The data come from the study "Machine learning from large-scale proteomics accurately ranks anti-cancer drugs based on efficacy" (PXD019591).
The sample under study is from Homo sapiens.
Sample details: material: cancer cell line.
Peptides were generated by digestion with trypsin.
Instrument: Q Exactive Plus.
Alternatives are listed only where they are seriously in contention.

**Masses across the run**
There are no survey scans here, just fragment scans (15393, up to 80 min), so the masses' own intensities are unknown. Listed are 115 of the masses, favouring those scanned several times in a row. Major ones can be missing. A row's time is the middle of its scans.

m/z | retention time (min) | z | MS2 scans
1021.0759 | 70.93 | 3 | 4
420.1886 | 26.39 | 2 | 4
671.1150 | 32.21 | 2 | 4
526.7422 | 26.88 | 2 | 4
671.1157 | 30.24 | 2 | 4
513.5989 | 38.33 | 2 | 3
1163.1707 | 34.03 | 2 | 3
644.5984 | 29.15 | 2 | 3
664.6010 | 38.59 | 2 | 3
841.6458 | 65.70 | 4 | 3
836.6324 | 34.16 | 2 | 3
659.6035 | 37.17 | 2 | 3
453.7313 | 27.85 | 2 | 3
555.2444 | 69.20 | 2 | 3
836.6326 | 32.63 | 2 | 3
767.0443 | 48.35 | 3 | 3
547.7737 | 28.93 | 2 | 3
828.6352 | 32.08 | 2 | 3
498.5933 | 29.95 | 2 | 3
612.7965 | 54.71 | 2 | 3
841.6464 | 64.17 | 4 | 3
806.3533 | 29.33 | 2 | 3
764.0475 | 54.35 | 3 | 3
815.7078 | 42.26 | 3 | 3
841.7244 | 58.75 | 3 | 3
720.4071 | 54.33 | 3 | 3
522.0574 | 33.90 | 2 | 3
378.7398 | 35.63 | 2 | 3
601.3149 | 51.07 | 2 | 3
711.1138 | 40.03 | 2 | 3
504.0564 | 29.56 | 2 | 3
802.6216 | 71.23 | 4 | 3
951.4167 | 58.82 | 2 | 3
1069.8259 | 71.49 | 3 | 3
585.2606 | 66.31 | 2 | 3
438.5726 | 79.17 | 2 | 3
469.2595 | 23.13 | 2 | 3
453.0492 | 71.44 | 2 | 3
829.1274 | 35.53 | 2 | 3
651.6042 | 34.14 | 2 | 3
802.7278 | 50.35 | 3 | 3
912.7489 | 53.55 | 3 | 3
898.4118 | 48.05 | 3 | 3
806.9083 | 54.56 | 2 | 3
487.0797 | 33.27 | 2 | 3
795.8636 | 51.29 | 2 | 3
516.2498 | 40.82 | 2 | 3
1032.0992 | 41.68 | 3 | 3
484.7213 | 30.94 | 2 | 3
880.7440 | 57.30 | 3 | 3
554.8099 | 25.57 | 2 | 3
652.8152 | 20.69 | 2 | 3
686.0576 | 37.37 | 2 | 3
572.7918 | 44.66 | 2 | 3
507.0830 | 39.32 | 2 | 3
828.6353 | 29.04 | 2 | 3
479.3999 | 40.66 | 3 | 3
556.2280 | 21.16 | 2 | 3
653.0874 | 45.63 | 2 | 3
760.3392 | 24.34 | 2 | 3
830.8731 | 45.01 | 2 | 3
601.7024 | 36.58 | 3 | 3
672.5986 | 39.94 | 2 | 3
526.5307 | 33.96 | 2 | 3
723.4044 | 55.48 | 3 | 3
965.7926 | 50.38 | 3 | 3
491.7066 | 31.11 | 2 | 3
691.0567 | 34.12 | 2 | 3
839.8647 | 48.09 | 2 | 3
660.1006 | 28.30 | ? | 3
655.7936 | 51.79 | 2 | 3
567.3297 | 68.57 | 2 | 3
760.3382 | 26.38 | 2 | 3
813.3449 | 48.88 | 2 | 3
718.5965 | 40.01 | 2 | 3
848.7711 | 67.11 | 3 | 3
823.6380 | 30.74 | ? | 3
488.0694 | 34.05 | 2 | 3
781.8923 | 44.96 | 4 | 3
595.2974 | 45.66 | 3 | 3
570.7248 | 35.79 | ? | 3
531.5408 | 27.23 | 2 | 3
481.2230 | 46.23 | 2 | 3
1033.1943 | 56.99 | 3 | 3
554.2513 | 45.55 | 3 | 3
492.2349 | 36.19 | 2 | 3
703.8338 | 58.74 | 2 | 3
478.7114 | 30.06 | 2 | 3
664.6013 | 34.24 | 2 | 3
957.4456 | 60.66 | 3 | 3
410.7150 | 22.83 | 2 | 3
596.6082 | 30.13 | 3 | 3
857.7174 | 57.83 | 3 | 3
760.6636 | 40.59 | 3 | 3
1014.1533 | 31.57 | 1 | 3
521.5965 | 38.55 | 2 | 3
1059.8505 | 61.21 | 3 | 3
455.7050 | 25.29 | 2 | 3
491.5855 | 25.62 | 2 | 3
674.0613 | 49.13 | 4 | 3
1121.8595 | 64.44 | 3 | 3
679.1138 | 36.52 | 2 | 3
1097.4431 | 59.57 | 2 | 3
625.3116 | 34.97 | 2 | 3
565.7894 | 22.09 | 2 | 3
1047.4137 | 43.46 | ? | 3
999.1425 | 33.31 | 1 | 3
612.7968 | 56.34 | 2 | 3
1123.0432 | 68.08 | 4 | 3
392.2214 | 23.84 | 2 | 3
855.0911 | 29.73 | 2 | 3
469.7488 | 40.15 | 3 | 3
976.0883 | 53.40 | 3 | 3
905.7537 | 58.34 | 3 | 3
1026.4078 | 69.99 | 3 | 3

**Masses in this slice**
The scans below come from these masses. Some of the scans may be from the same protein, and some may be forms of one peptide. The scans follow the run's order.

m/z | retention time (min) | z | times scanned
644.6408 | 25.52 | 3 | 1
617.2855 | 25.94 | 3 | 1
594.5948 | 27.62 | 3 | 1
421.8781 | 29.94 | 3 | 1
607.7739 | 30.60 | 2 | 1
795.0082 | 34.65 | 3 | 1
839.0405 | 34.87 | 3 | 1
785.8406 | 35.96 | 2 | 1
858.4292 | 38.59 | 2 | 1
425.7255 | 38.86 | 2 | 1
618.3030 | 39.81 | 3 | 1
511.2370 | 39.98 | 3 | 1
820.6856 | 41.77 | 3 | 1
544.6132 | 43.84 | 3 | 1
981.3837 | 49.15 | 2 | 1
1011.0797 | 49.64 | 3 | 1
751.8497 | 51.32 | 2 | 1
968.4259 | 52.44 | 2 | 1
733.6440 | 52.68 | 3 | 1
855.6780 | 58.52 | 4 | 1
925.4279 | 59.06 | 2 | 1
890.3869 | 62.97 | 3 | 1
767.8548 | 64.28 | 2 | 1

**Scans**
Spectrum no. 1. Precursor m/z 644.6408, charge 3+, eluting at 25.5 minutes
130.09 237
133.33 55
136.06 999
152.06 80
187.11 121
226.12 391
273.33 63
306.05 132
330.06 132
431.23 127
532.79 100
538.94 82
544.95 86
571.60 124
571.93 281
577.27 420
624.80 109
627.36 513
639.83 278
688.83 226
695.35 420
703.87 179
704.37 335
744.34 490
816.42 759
Best candidate: TTPQQGASGPGRS[+79.9663]PVGQAR, medium, 75% / TTPQQGAS[+79.9663]GPGRSPVGQAR, very low, 15%
From: Rho guanine nucleotide exchange factor 5 (ARHGEF5, Q12774)
Ion assignments for the leading candidate:
431.23: y4
627.36: y6
624.80: y12^2
688.83: y14^2
577.27: y17^3
639.83: y14-H3PO4^2
703.87: y15-H3PO4^2
744.34: y15-NH3^2
816.42: y17-H3PO4^2

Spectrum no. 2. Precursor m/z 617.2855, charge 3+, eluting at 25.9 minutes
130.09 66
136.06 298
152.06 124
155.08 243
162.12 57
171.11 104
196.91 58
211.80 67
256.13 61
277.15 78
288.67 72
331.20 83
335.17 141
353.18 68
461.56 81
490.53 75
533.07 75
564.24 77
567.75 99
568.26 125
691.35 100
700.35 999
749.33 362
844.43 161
Best candidate: PGPTPSGTNVGSSGRS[+79.9663]PSK, low, 40% / PGPTPSGTNVGSS[+79.9663]GRSPSK, very low, 10% / PGPTPSGTNVGS[+79.9663]SGRSPSK, very low, 10%
From: Protein transport protein Sec61 subunit beta (SEC61B, P60468), if the peptide is right
Ion assignments for the leading candidate:
331.20: y3
749.33: y15^2
155.08: b2
353.18: b4
130.09: y1-NH3
844.43: y9-H3PO4
700.35: y15-H3PO4^2
335.17: b4-H2O

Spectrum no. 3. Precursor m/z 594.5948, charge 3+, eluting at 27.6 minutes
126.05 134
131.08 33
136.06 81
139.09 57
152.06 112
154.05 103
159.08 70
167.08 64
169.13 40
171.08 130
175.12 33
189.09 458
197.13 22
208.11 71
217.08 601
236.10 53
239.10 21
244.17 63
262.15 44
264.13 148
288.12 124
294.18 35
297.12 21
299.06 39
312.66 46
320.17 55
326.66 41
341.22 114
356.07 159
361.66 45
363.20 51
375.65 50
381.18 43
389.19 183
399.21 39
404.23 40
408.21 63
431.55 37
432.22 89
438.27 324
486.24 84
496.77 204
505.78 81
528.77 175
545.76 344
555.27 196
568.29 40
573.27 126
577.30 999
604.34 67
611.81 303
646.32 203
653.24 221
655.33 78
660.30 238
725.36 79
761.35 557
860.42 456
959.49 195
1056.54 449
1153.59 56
Best candidate: SEASSS[+79.9663]PPVVTSSSHSR, fairly high, 95%
From: Transcription factor SOX-2 (SOX2, P48431)
Ion assignments:
175.12: y1
262.15: y2
399.21: y3
486.24: y4
573.27: y5
660.30: y6
761.35: y7
381.18: y7^2
860.42: y8
959.49: y9
1056.54: y10
528.77: y10^2
1153.59: y11
577.30: y11^2
217.08: b2
288.12: b3
555.27: y5-H2O
568.29: y11-H2O^2
611.81: y12-H3PO4^2
655.33: y13-H3PO4^2
189.09: a2
131.08: internal AS-CO
159.08: internal AS
169.13: internal PV-CO
197.13: internal PV
294.18: internal PPV

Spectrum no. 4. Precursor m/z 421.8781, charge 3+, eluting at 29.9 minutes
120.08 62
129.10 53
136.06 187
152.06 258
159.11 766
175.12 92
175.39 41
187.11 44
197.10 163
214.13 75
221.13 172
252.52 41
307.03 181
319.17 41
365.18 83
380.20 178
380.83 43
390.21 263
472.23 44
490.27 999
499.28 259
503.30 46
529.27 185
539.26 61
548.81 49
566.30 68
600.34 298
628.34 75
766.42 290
Best candidate: SVGRPS[+79.9663]PLASGR, high, 99%
From: USP6 N-terminal-like protein (USP6NL, Q92738)
Ion assignments:
175.12: y1
319.17: y3
390.21: y4
600.34: y6
539.26: y10^2
187.11: b2
214.13: y2-H2O
766.42: y8-H3PO4
490.27: y10-H3PO4^2
566.30: b6-H3PO4
159.11: a2

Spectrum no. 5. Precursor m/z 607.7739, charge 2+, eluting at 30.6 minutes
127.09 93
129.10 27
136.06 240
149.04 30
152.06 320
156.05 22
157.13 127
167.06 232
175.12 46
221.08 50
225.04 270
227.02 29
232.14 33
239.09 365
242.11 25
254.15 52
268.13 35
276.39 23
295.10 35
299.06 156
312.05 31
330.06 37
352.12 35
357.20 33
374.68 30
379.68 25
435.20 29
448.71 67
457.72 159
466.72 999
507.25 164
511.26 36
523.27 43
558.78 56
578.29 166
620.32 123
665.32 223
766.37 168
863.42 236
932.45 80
Best candidate: AIS[+79.9663]PTSATSSGR, high, 99%
From: Unconventional myosin-Va (MYO5A, Q9Y4I1)
Ion assignments:
175.12: y1
232.14: y2
507.25: y5
578.29: y6
665.32: y7
766.37: y8
863.42: y9
352.12: b3
374.68: y8-H2O^2
466.72: y10-H3PO4^2
523.27: y11-H3PO4^2
254.15: b3-H3PO4
157.13: a2
558.78: parent-H3PO4^2

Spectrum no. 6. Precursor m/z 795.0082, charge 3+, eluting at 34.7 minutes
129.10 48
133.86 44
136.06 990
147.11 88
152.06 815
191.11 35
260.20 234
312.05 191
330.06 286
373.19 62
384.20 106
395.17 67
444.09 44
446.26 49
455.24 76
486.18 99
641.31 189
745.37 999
Best candidate: FVHAADSSQSES[+79.9663]PSQPSDADIK, low, 55% / FVHAADSSQSESPS[+79.9663]QPSDADIK, very low, 10% / FVHAADSSQS[+79.9663]ESPSQPSDADIK, very low, 10% / FVHAADSS[+79.9663]QSESPSQPSDADIK, very low, 5%
From: Nuclear factor 1 A-type (NFIA, Q12857)
Ion assignments for the leading candidate:
147.11: y1
260.20: y2
446.26: y4
745.37: y7
373.19: y7^2
384.20: b3
641.31: b6
129.10: y1-H2O
395.17: internal HAAD
486.18: internal PSDAD

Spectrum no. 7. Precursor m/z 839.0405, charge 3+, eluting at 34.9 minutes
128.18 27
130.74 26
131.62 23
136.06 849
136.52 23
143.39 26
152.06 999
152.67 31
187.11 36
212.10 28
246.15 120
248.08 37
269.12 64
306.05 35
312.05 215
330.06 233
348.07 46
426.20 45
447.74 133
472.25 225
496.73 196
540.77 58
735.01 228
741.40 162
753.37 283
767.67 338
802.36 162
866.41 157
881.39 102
Best candidate: DVPGGGPSSSAPAGAEADGPKAS[+79.9663]PEAR, fairly high, 90%
From: MICAL-like protein 1 (MICALL1, Q8N3F8)
Ion assignments:
246.15: y2
472.25: y4
496.73: y9^2
802.36: y16^2
881.39: y18^2
767.67: y25^3
426.20: b5
447.74: y9-H3PO4^2
540.77: y11-H3PO4^2
753.37: y16-H3PO4^2
187.11: a2
212.10: internal PGG
269.12: internal PGGG

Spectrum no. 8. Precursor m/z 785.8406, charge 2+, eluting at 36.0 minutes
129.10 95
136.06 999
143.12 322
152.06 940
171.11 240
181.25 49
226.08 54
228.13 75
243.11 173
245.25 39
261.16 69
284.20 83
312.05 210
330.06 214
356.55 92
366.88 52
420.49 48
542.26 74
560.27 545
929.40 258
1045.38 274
Best candidate: GILNQSSGSS[+79.9663]PDSNK, low, 50% / GILNQS[+79.9663]SGSSPDSNK, very low, 15% / GILNQSS[+79.9663]GSSPDSNK, very low, 15% / GILNQSSGS[+79.9663]SPDSNK, very low, 10%
From: Phosphatidylinositol 4-phosphate 3-kinase C2 domain-containing subunit alpha (PIK3C2A, O00443)
Ion assignments for the leading candidate:
261.16: y2
560.27: y5
1045.38: y10
171.11: b2
284.20: b3
129.10: y1-H2O
542.26: y5-H2O
143.12: a2

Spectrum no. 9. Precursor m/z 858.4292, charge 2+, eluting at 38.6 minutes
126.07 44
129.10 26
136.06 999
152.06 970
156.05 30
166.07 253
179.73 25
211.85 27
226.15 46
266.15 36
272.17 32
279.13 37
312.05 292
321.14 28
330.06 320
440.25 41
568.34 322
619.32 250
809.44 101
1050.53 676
Best candidate: KPSVGVPPPAS[+79.9663]PSYPR, fairly high, 90%
From: NHS-like protein 3 (NHSL3, Q9P206)
Ion assignments:
272.17: y2
619.32: y5
226.15: b2
568.34: b6
1050.53: y10-H3PO4
809.44: parent-H3PO4^2
266.15: internal PPA
440.25: internal PSVGV

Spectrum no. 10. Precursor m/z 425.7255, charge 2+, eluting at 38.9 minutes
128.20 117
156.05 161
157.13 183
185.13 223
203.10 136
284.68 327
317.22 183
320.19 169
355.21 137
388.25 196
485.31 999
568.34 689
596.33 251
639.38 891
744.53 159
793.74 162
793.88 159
Best candidate: LAT[+79.9663]PAGLK, high, 99%
From: DNA polymerase delta subunit 3 (POLD3, Q15054)
Ion assignments:
317.22: y3
388.25: y4
485.31: y5
185.13: b2
568.34: y6-H3PO4
284.68: y6-H3PO4^2
639.38: y7-H3PO4
320.19: y7-H3PO4^2
157.13: a2

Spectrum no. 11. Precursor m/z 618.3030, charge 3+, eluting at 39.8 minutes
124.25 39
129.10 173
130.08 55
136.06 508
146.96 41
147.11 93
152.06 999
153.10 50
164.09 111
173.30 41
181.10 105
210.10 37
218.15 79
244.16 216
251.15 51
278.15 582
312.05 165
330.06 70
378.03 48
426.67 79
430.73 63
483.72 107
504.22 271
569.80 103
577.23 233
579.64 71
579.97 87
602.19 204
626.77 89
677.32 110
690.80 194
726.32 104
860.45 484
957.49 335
Best candidate: YRS[+79.9663]DIHTEAVQAALAK, low, 50% / Y[+79.9663]RSDIHTEAVQAALAK, low, 50%
From: Disco-interacting protein 2 homolog B (DIP2B, Q9P265)
Ion assignments for the leading candidate:
147.11: y1
218.15: y2
569.80: y11^2
602.19: b4
426.67: b6^2
577.23: b9^2
626.77: b10^2
690.80: b11^2
726.32: b12^2
129.10: y1-H2O
130.08: y1-NH3
504.22: b4-H3PO4
677.32: b12-H3PO4^2

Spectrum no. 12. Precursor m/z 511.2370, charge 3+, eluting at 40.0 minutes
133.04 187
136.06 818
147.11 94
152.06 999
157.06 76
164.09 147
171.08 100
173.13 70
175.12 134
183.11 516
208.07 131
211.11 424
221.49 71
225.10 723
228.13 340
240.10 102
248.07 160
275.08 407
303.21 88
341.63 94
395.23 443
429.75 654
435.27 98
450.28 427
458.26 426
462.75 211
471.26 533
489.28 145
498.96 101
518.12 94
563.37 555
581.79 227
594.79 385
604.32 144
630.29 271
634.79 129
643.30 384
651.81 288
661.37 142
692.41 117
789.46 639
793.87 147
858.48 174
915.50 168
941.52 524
Best candidate: LNC[+57.0215]STS[+79.9663]PEIFRK, fairly high, 95%
From: La-related protein 6 (LARP6, Q9BRS8)
Ion assignments:
147.11: y1
303.21: y2
450.28: y3
563.37: y4
692.41: y5
789.46: y6
395.23: y6^2
228.13: b2
858.48: y7-H3PO4
429.75: y7-H3PO4^2
211.11: b2-NH3
133.04: imm(C(cam))

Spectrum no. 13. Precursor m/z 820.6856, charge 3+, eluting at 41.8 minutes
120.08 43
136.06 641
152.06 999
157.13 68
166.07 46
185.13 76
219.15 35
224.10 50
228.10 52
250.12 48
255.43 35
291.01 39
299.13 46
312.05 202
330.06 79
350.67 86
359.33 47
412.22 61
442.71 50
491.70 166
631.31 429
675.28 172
Best candidate: ALSSAVQASPTS[+79.9663]PGGSPSS[+79.9663]PSSGQR, very low, 25% / ALSSAVQASPTSPGGS[+79.9663]PSS[+79.9663]PSSGQR, very low, 20%
From: Histone-lysine N-methyltransferase 2A (KMT2A, Q03164), if the peptide is right
Ion assignments for the leading candidate:
631.31: y6
491.70: y9^2
185.13: b2
350.67: y7-H3PO4^2
442.71: y9-H3PO4^2
675.28: y14-H3PO4^2
412.22: b5-H2O
157.13: a2
299.13: internal PGGS

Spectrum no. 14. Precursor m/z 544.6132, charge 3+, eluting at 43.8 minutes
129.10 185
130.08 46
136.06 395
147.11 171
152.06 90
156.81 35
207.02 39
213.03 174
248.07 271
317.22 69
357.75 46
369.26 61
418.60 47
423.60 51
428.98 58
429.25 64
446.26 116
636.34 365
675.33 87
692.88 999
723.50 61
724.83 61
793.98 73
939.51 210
Best candidate: SC[+57.0215]LVRPLMNDEGLK, fairly high, 90%
From: Aldehyde dehydrogenase, dimeric NADP-preferring (ALDH3A1, P30838)
Ion assignments:
147.11: y1
317.22: y3
446.26: y4
675.33: y6
636.34: y11^2
692.88: y12^2
248.07: b2
129.10: y1-H2O
130.08: y1-NH3

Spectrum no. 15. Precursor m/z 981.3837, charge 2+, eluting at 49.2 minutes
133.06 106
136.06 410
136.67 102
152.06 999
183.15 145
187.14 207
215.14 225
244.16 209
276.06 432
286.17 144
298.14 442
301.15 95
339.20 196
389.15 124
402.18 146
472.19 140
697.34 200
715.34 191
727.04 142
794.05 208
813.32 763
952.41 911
Best candidate: DC[+57.0215]LC[+57.0215]QLC[+57.0215]AQPMSSS[+79.9663]PK, low, 55% / DC[+57.0215]LC[+57.0215]QLC[+57.0215]AQPMSS[+79.9663]SPK, very low, 15% / DC[+57.0215]LC[+57.0215]QLC[+57.0215]AQPMS[+79.9663]SSPK, very low, 15%
From: Actin-binding LIM protein 1 (ABLIM1, O14639)
Ion assignments for the leading candidate:
244.16: y2
813.32: y7
276.06: b2
389.15: b3
715.34: y7-H3PO4
402.18: internal LC[+57.0215]Q

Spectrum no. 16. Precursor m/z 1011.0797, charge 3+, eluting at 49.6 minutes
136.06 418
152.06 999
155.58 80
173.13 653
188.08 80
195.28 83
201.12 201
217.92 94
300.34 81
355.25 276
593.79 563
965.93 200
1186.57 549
Best candidate: no peptide assigned

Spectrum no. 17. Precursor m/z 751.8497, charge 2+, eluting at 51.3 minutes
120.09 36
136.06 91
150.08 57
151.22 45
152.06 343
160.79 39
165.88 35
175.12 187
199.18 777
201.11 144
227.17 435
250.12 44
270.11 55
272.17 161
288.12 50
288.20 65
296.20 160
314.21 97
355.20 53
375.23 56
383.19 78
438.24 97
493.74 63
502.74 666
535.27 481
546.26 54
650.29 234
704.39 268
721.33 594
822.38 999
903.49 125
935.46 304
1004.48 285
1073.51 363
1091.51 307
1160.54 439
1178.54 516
Best candidate: LLSSS[+79.9663]LTADC[+57.0215]SLR, high, 98%
From: N-alpha-acetyltransferase 30 (NAA30, Q147X3)
Ion assignments:
175.12: y1
288.20: y2
375.23: y3
535.27: y4
650.29: y5
721.33: y6
822.38: y7
935.46: y8
227.17: b2
314.21: b3
1004.48: y9-H3PO4
502.74: y9-H3PO4^2
1091.51: y10-H3PO4
546.26: y10-H3PO4^2
1178.54: y11-H3PO4
296.20: b3-H2O
199.18: a2
270.11: internal TAD-H2O
288.12: internal TAD

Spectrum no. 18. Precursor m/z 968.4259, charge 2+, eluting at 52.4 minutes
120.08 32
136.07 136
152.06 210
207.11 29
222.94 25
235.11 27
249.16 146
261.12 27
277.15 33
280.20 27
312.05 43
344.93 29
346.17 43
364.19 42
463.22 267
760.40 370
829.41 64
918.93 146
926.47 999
Best candidate: IYSFTDNAPS[+79.9663]PSIGGSSR, fairly high, 90%
From: Zinc finger protein 609 (ZNF609, O15014)
Ion assignments:
463.22: y5
760.40: y8
277.15: b2
364.19: b3
829.41: y9-H3PO4
926.47: y10-H3PO4
346.17: b3-H2O
249.16: a2
207.11: internal SF-CO
235.11: internal SF
120.08: imm(F)
136.07: imm(Y)

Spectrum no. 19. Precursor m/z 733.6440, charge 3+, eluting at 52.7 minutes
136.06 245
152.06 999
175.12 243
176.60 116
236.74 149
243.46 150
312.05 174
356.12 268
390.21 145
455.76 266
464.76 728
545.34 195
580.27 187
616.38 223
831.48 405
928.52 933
Best candidate: EMS[+79.9663]PS[+79.9663]PPAAQDPGGTALVSAR, fairly high, 90%
From: Centrosomal protein of 170 kDa protein B (CEP170B, Q9Y4F5)
Ion assignments:
175.12: y1
545.34: y5
616.38: y6
831.48: y9
928.52: y10
464.76: y10^2
455.76: y10-H2O^2
580.27: internal PPAAQD

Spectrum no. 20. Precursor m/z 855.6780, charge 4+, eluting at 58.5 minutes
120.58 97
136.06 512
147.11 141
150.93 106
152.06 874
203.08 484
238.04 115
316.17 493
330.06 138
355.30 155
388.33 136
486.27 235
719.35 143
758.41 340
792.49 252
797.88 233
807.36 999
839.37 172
Best candidate: MALLQEFASRPLGAAPQAEHQGLPVPGS[+79.9663]PGGQK, very low, 35% / MALLQEFAS[+79.9663]RPLGAAPQAEHQGLPVPGSPGGQK, very low, 20%
From: Centrosomal protein of 170 kDa protein B (CEP170B, Q9Y4F5), if the peptide is right
Ion assignments for the leading candidate:
147.11: y1
486.27: y5
203.08: b2
316.17: b3

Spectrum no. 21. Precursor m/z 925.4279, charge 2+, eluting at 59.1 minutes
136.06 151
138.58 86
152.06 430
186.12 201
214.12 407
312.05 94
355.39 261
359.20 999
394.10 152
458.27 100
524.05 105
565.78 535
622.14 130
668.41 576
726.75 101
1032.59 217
Best candidate: NVIPDT[+79.9663]PPST[+79.9663]PLVPSR, medium, 65% / NVIPDT[+79.9663]PPS[+79.9663]TPLVPSR, very low, 25%
From: A-kinase anchor protein 11 (AKAP11, Q9UKA4)
Ion assignments for the leading candidate:
359.20: y3
458.27: y4
668.41: y6
565.78: y10^2
214.12: b2
1032.59: y10-H3PO4
186.12: a2
394.10: internal PDT[+79.9663]

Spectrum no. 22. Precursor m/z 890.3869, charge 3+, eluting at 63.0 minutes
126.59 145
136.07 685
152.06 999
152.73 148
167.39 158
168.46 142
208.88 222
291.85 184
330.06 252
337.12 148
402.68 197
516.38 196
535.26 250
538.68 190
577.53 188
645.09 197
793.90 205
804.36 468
Best candidate: SESGGLGVSM[+15.9949]VEYVLSSS[+79.9663]PGDSC[+57.0215]LR, very low, 20% / SESGGLGVSM[+15.9949]VEYVLS[+79.9663]SSPGDSC[+57.0215]LR, very low, 20% / SESGGLGVSM[+15.9949]VEYVLSS[+79.9663]SPGDSC[+57.0215]LR, very low, 5%
From: Pumilio homolog 1 (PUM1, Q14671), if the peptide is right
Ion assignments for the leading candidate:
535.26: y4
804.36: y7
402.68: y7^2

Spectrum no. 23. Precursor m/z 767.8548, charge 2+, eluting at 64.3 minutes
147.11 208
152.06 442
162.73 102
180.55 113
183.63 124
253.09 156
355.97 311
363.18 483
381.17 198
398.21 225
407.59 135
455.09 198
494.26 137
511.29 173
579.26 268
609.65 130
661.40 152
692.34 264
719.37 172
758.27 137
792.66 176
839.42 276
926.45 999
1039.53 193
Best candidate: S[+79.9663]LTNLSFLTDSEK, medium, 65% / SLT[+79.9663]NLSFLTDSEK, very low, 35%
From: Neuron navigator 1 (NAV1, Q8NEY1)
Ion assignments for the leading candidate:
147.11: y1
363.18: y3
579.26: y5
692.34: y6
839.42: y7
926.45: y8
1039.53: y9
398.21: b4-H3PO4
511.29: b5-H3PO4
253.09: a2

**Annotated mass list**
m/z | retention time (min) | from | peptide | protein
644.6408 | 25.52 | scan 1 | TTPQQGASGPGRS[+79.9663]PVGQAR (site uncertain) | ARHGEF5
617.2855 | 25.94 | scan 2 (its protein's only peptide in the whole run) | PGPTPSGTNVGSSGRS[+79.9663]PSK (only a guess) | SEC61B, if the peptide is right (rests on one peptide)
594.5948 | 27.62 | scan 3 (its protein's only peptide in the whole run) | SEASSS[+79.9663]PPVVTSSSHSR | SOX2 (rests on one peptide)
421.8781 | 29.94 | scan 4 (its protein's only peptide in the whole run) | SVGRPS[+79.9663]PLASGR | USP6NL (rests on one peptide)
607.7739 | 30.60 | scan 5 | AIS[+79.9663]PTSATSSGR | MYO5A
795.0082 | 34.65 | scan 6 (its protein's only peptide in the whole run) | FVHAADSSQSES[+79.9663]PSQPSDADIK (site uncertain) | NFIA (rests on one peptide)
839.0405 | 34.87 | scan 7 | DVPGGGPSSSAPAGAEADGPKAS[+79.9663]PEAR | MICALL1
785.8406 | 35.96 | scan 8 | GILNQSSGSS[+79.9663]PDSNK (site uncertain) | PIK3C2A
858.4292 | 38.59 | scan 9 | KPSVGVPPPAS[+79.9663]PSYPR | NHSL3
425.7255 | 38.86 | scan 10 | LAT[+79.9663]PAGLK | POLD3
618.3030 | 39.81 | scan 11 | YRS[+79.9663]DIHTEAVQAALAK (site uncertain) | DIP2B
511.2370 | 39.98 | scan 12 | LNC[+57.0215]STS[+79.9663]PEIFRK | LARP6
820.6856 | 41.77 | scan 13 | ALSSAVQASPTS[+79.9663]PGGSPSS[+79.9663]PSSGQR (only a guess) | KMT2A, if the peptide is right
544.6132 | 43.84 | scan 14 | SC[+57.0215]LVRPLMNDEGLK | ALDH3A1
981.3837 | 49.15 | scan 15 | DC[+57.0215]LC[+57.0215]QLC[+57.0215]AQPMSSS[+79.9663]PK (site uncertain) | ABLIM1
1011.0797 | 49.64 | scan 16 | unknown | -
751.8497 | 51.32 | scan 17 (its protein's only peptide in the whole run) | LLSSS[+79.9663]LTADC[+57.0215]SLR | NAA30 (rests on one peptide)
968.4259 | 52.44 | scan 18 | IYSFTDNAPS[+79.9663]PSIGGSSR | ZNF609
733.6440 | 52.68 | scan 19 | EMS[+79.9663]PS[+79.9663]PPAAQDPGGTALVSAR | CEP170B
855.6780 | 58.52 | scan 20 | MALLQEFASRPLGAAPQAEHQGLPVPGS[+79.9663]PGGQK (only a guess) | CEP170B, if the peptide is right
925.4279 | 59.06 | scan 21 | NVIPDT[+79.9663]PPST[+79.9663]PLVPSR (site uncertain) | AKAP11
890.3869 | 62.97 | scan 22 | SESGGLGVSM[+15.9949]VEYVLSSS[+79.9663]PGDSC[+57.0215]LR (only a guess) | PUM1, if the peptide is right
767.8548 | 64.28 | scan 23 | S[+79.9663]LTNLSFLTDSEK (site uncertain) | NAV1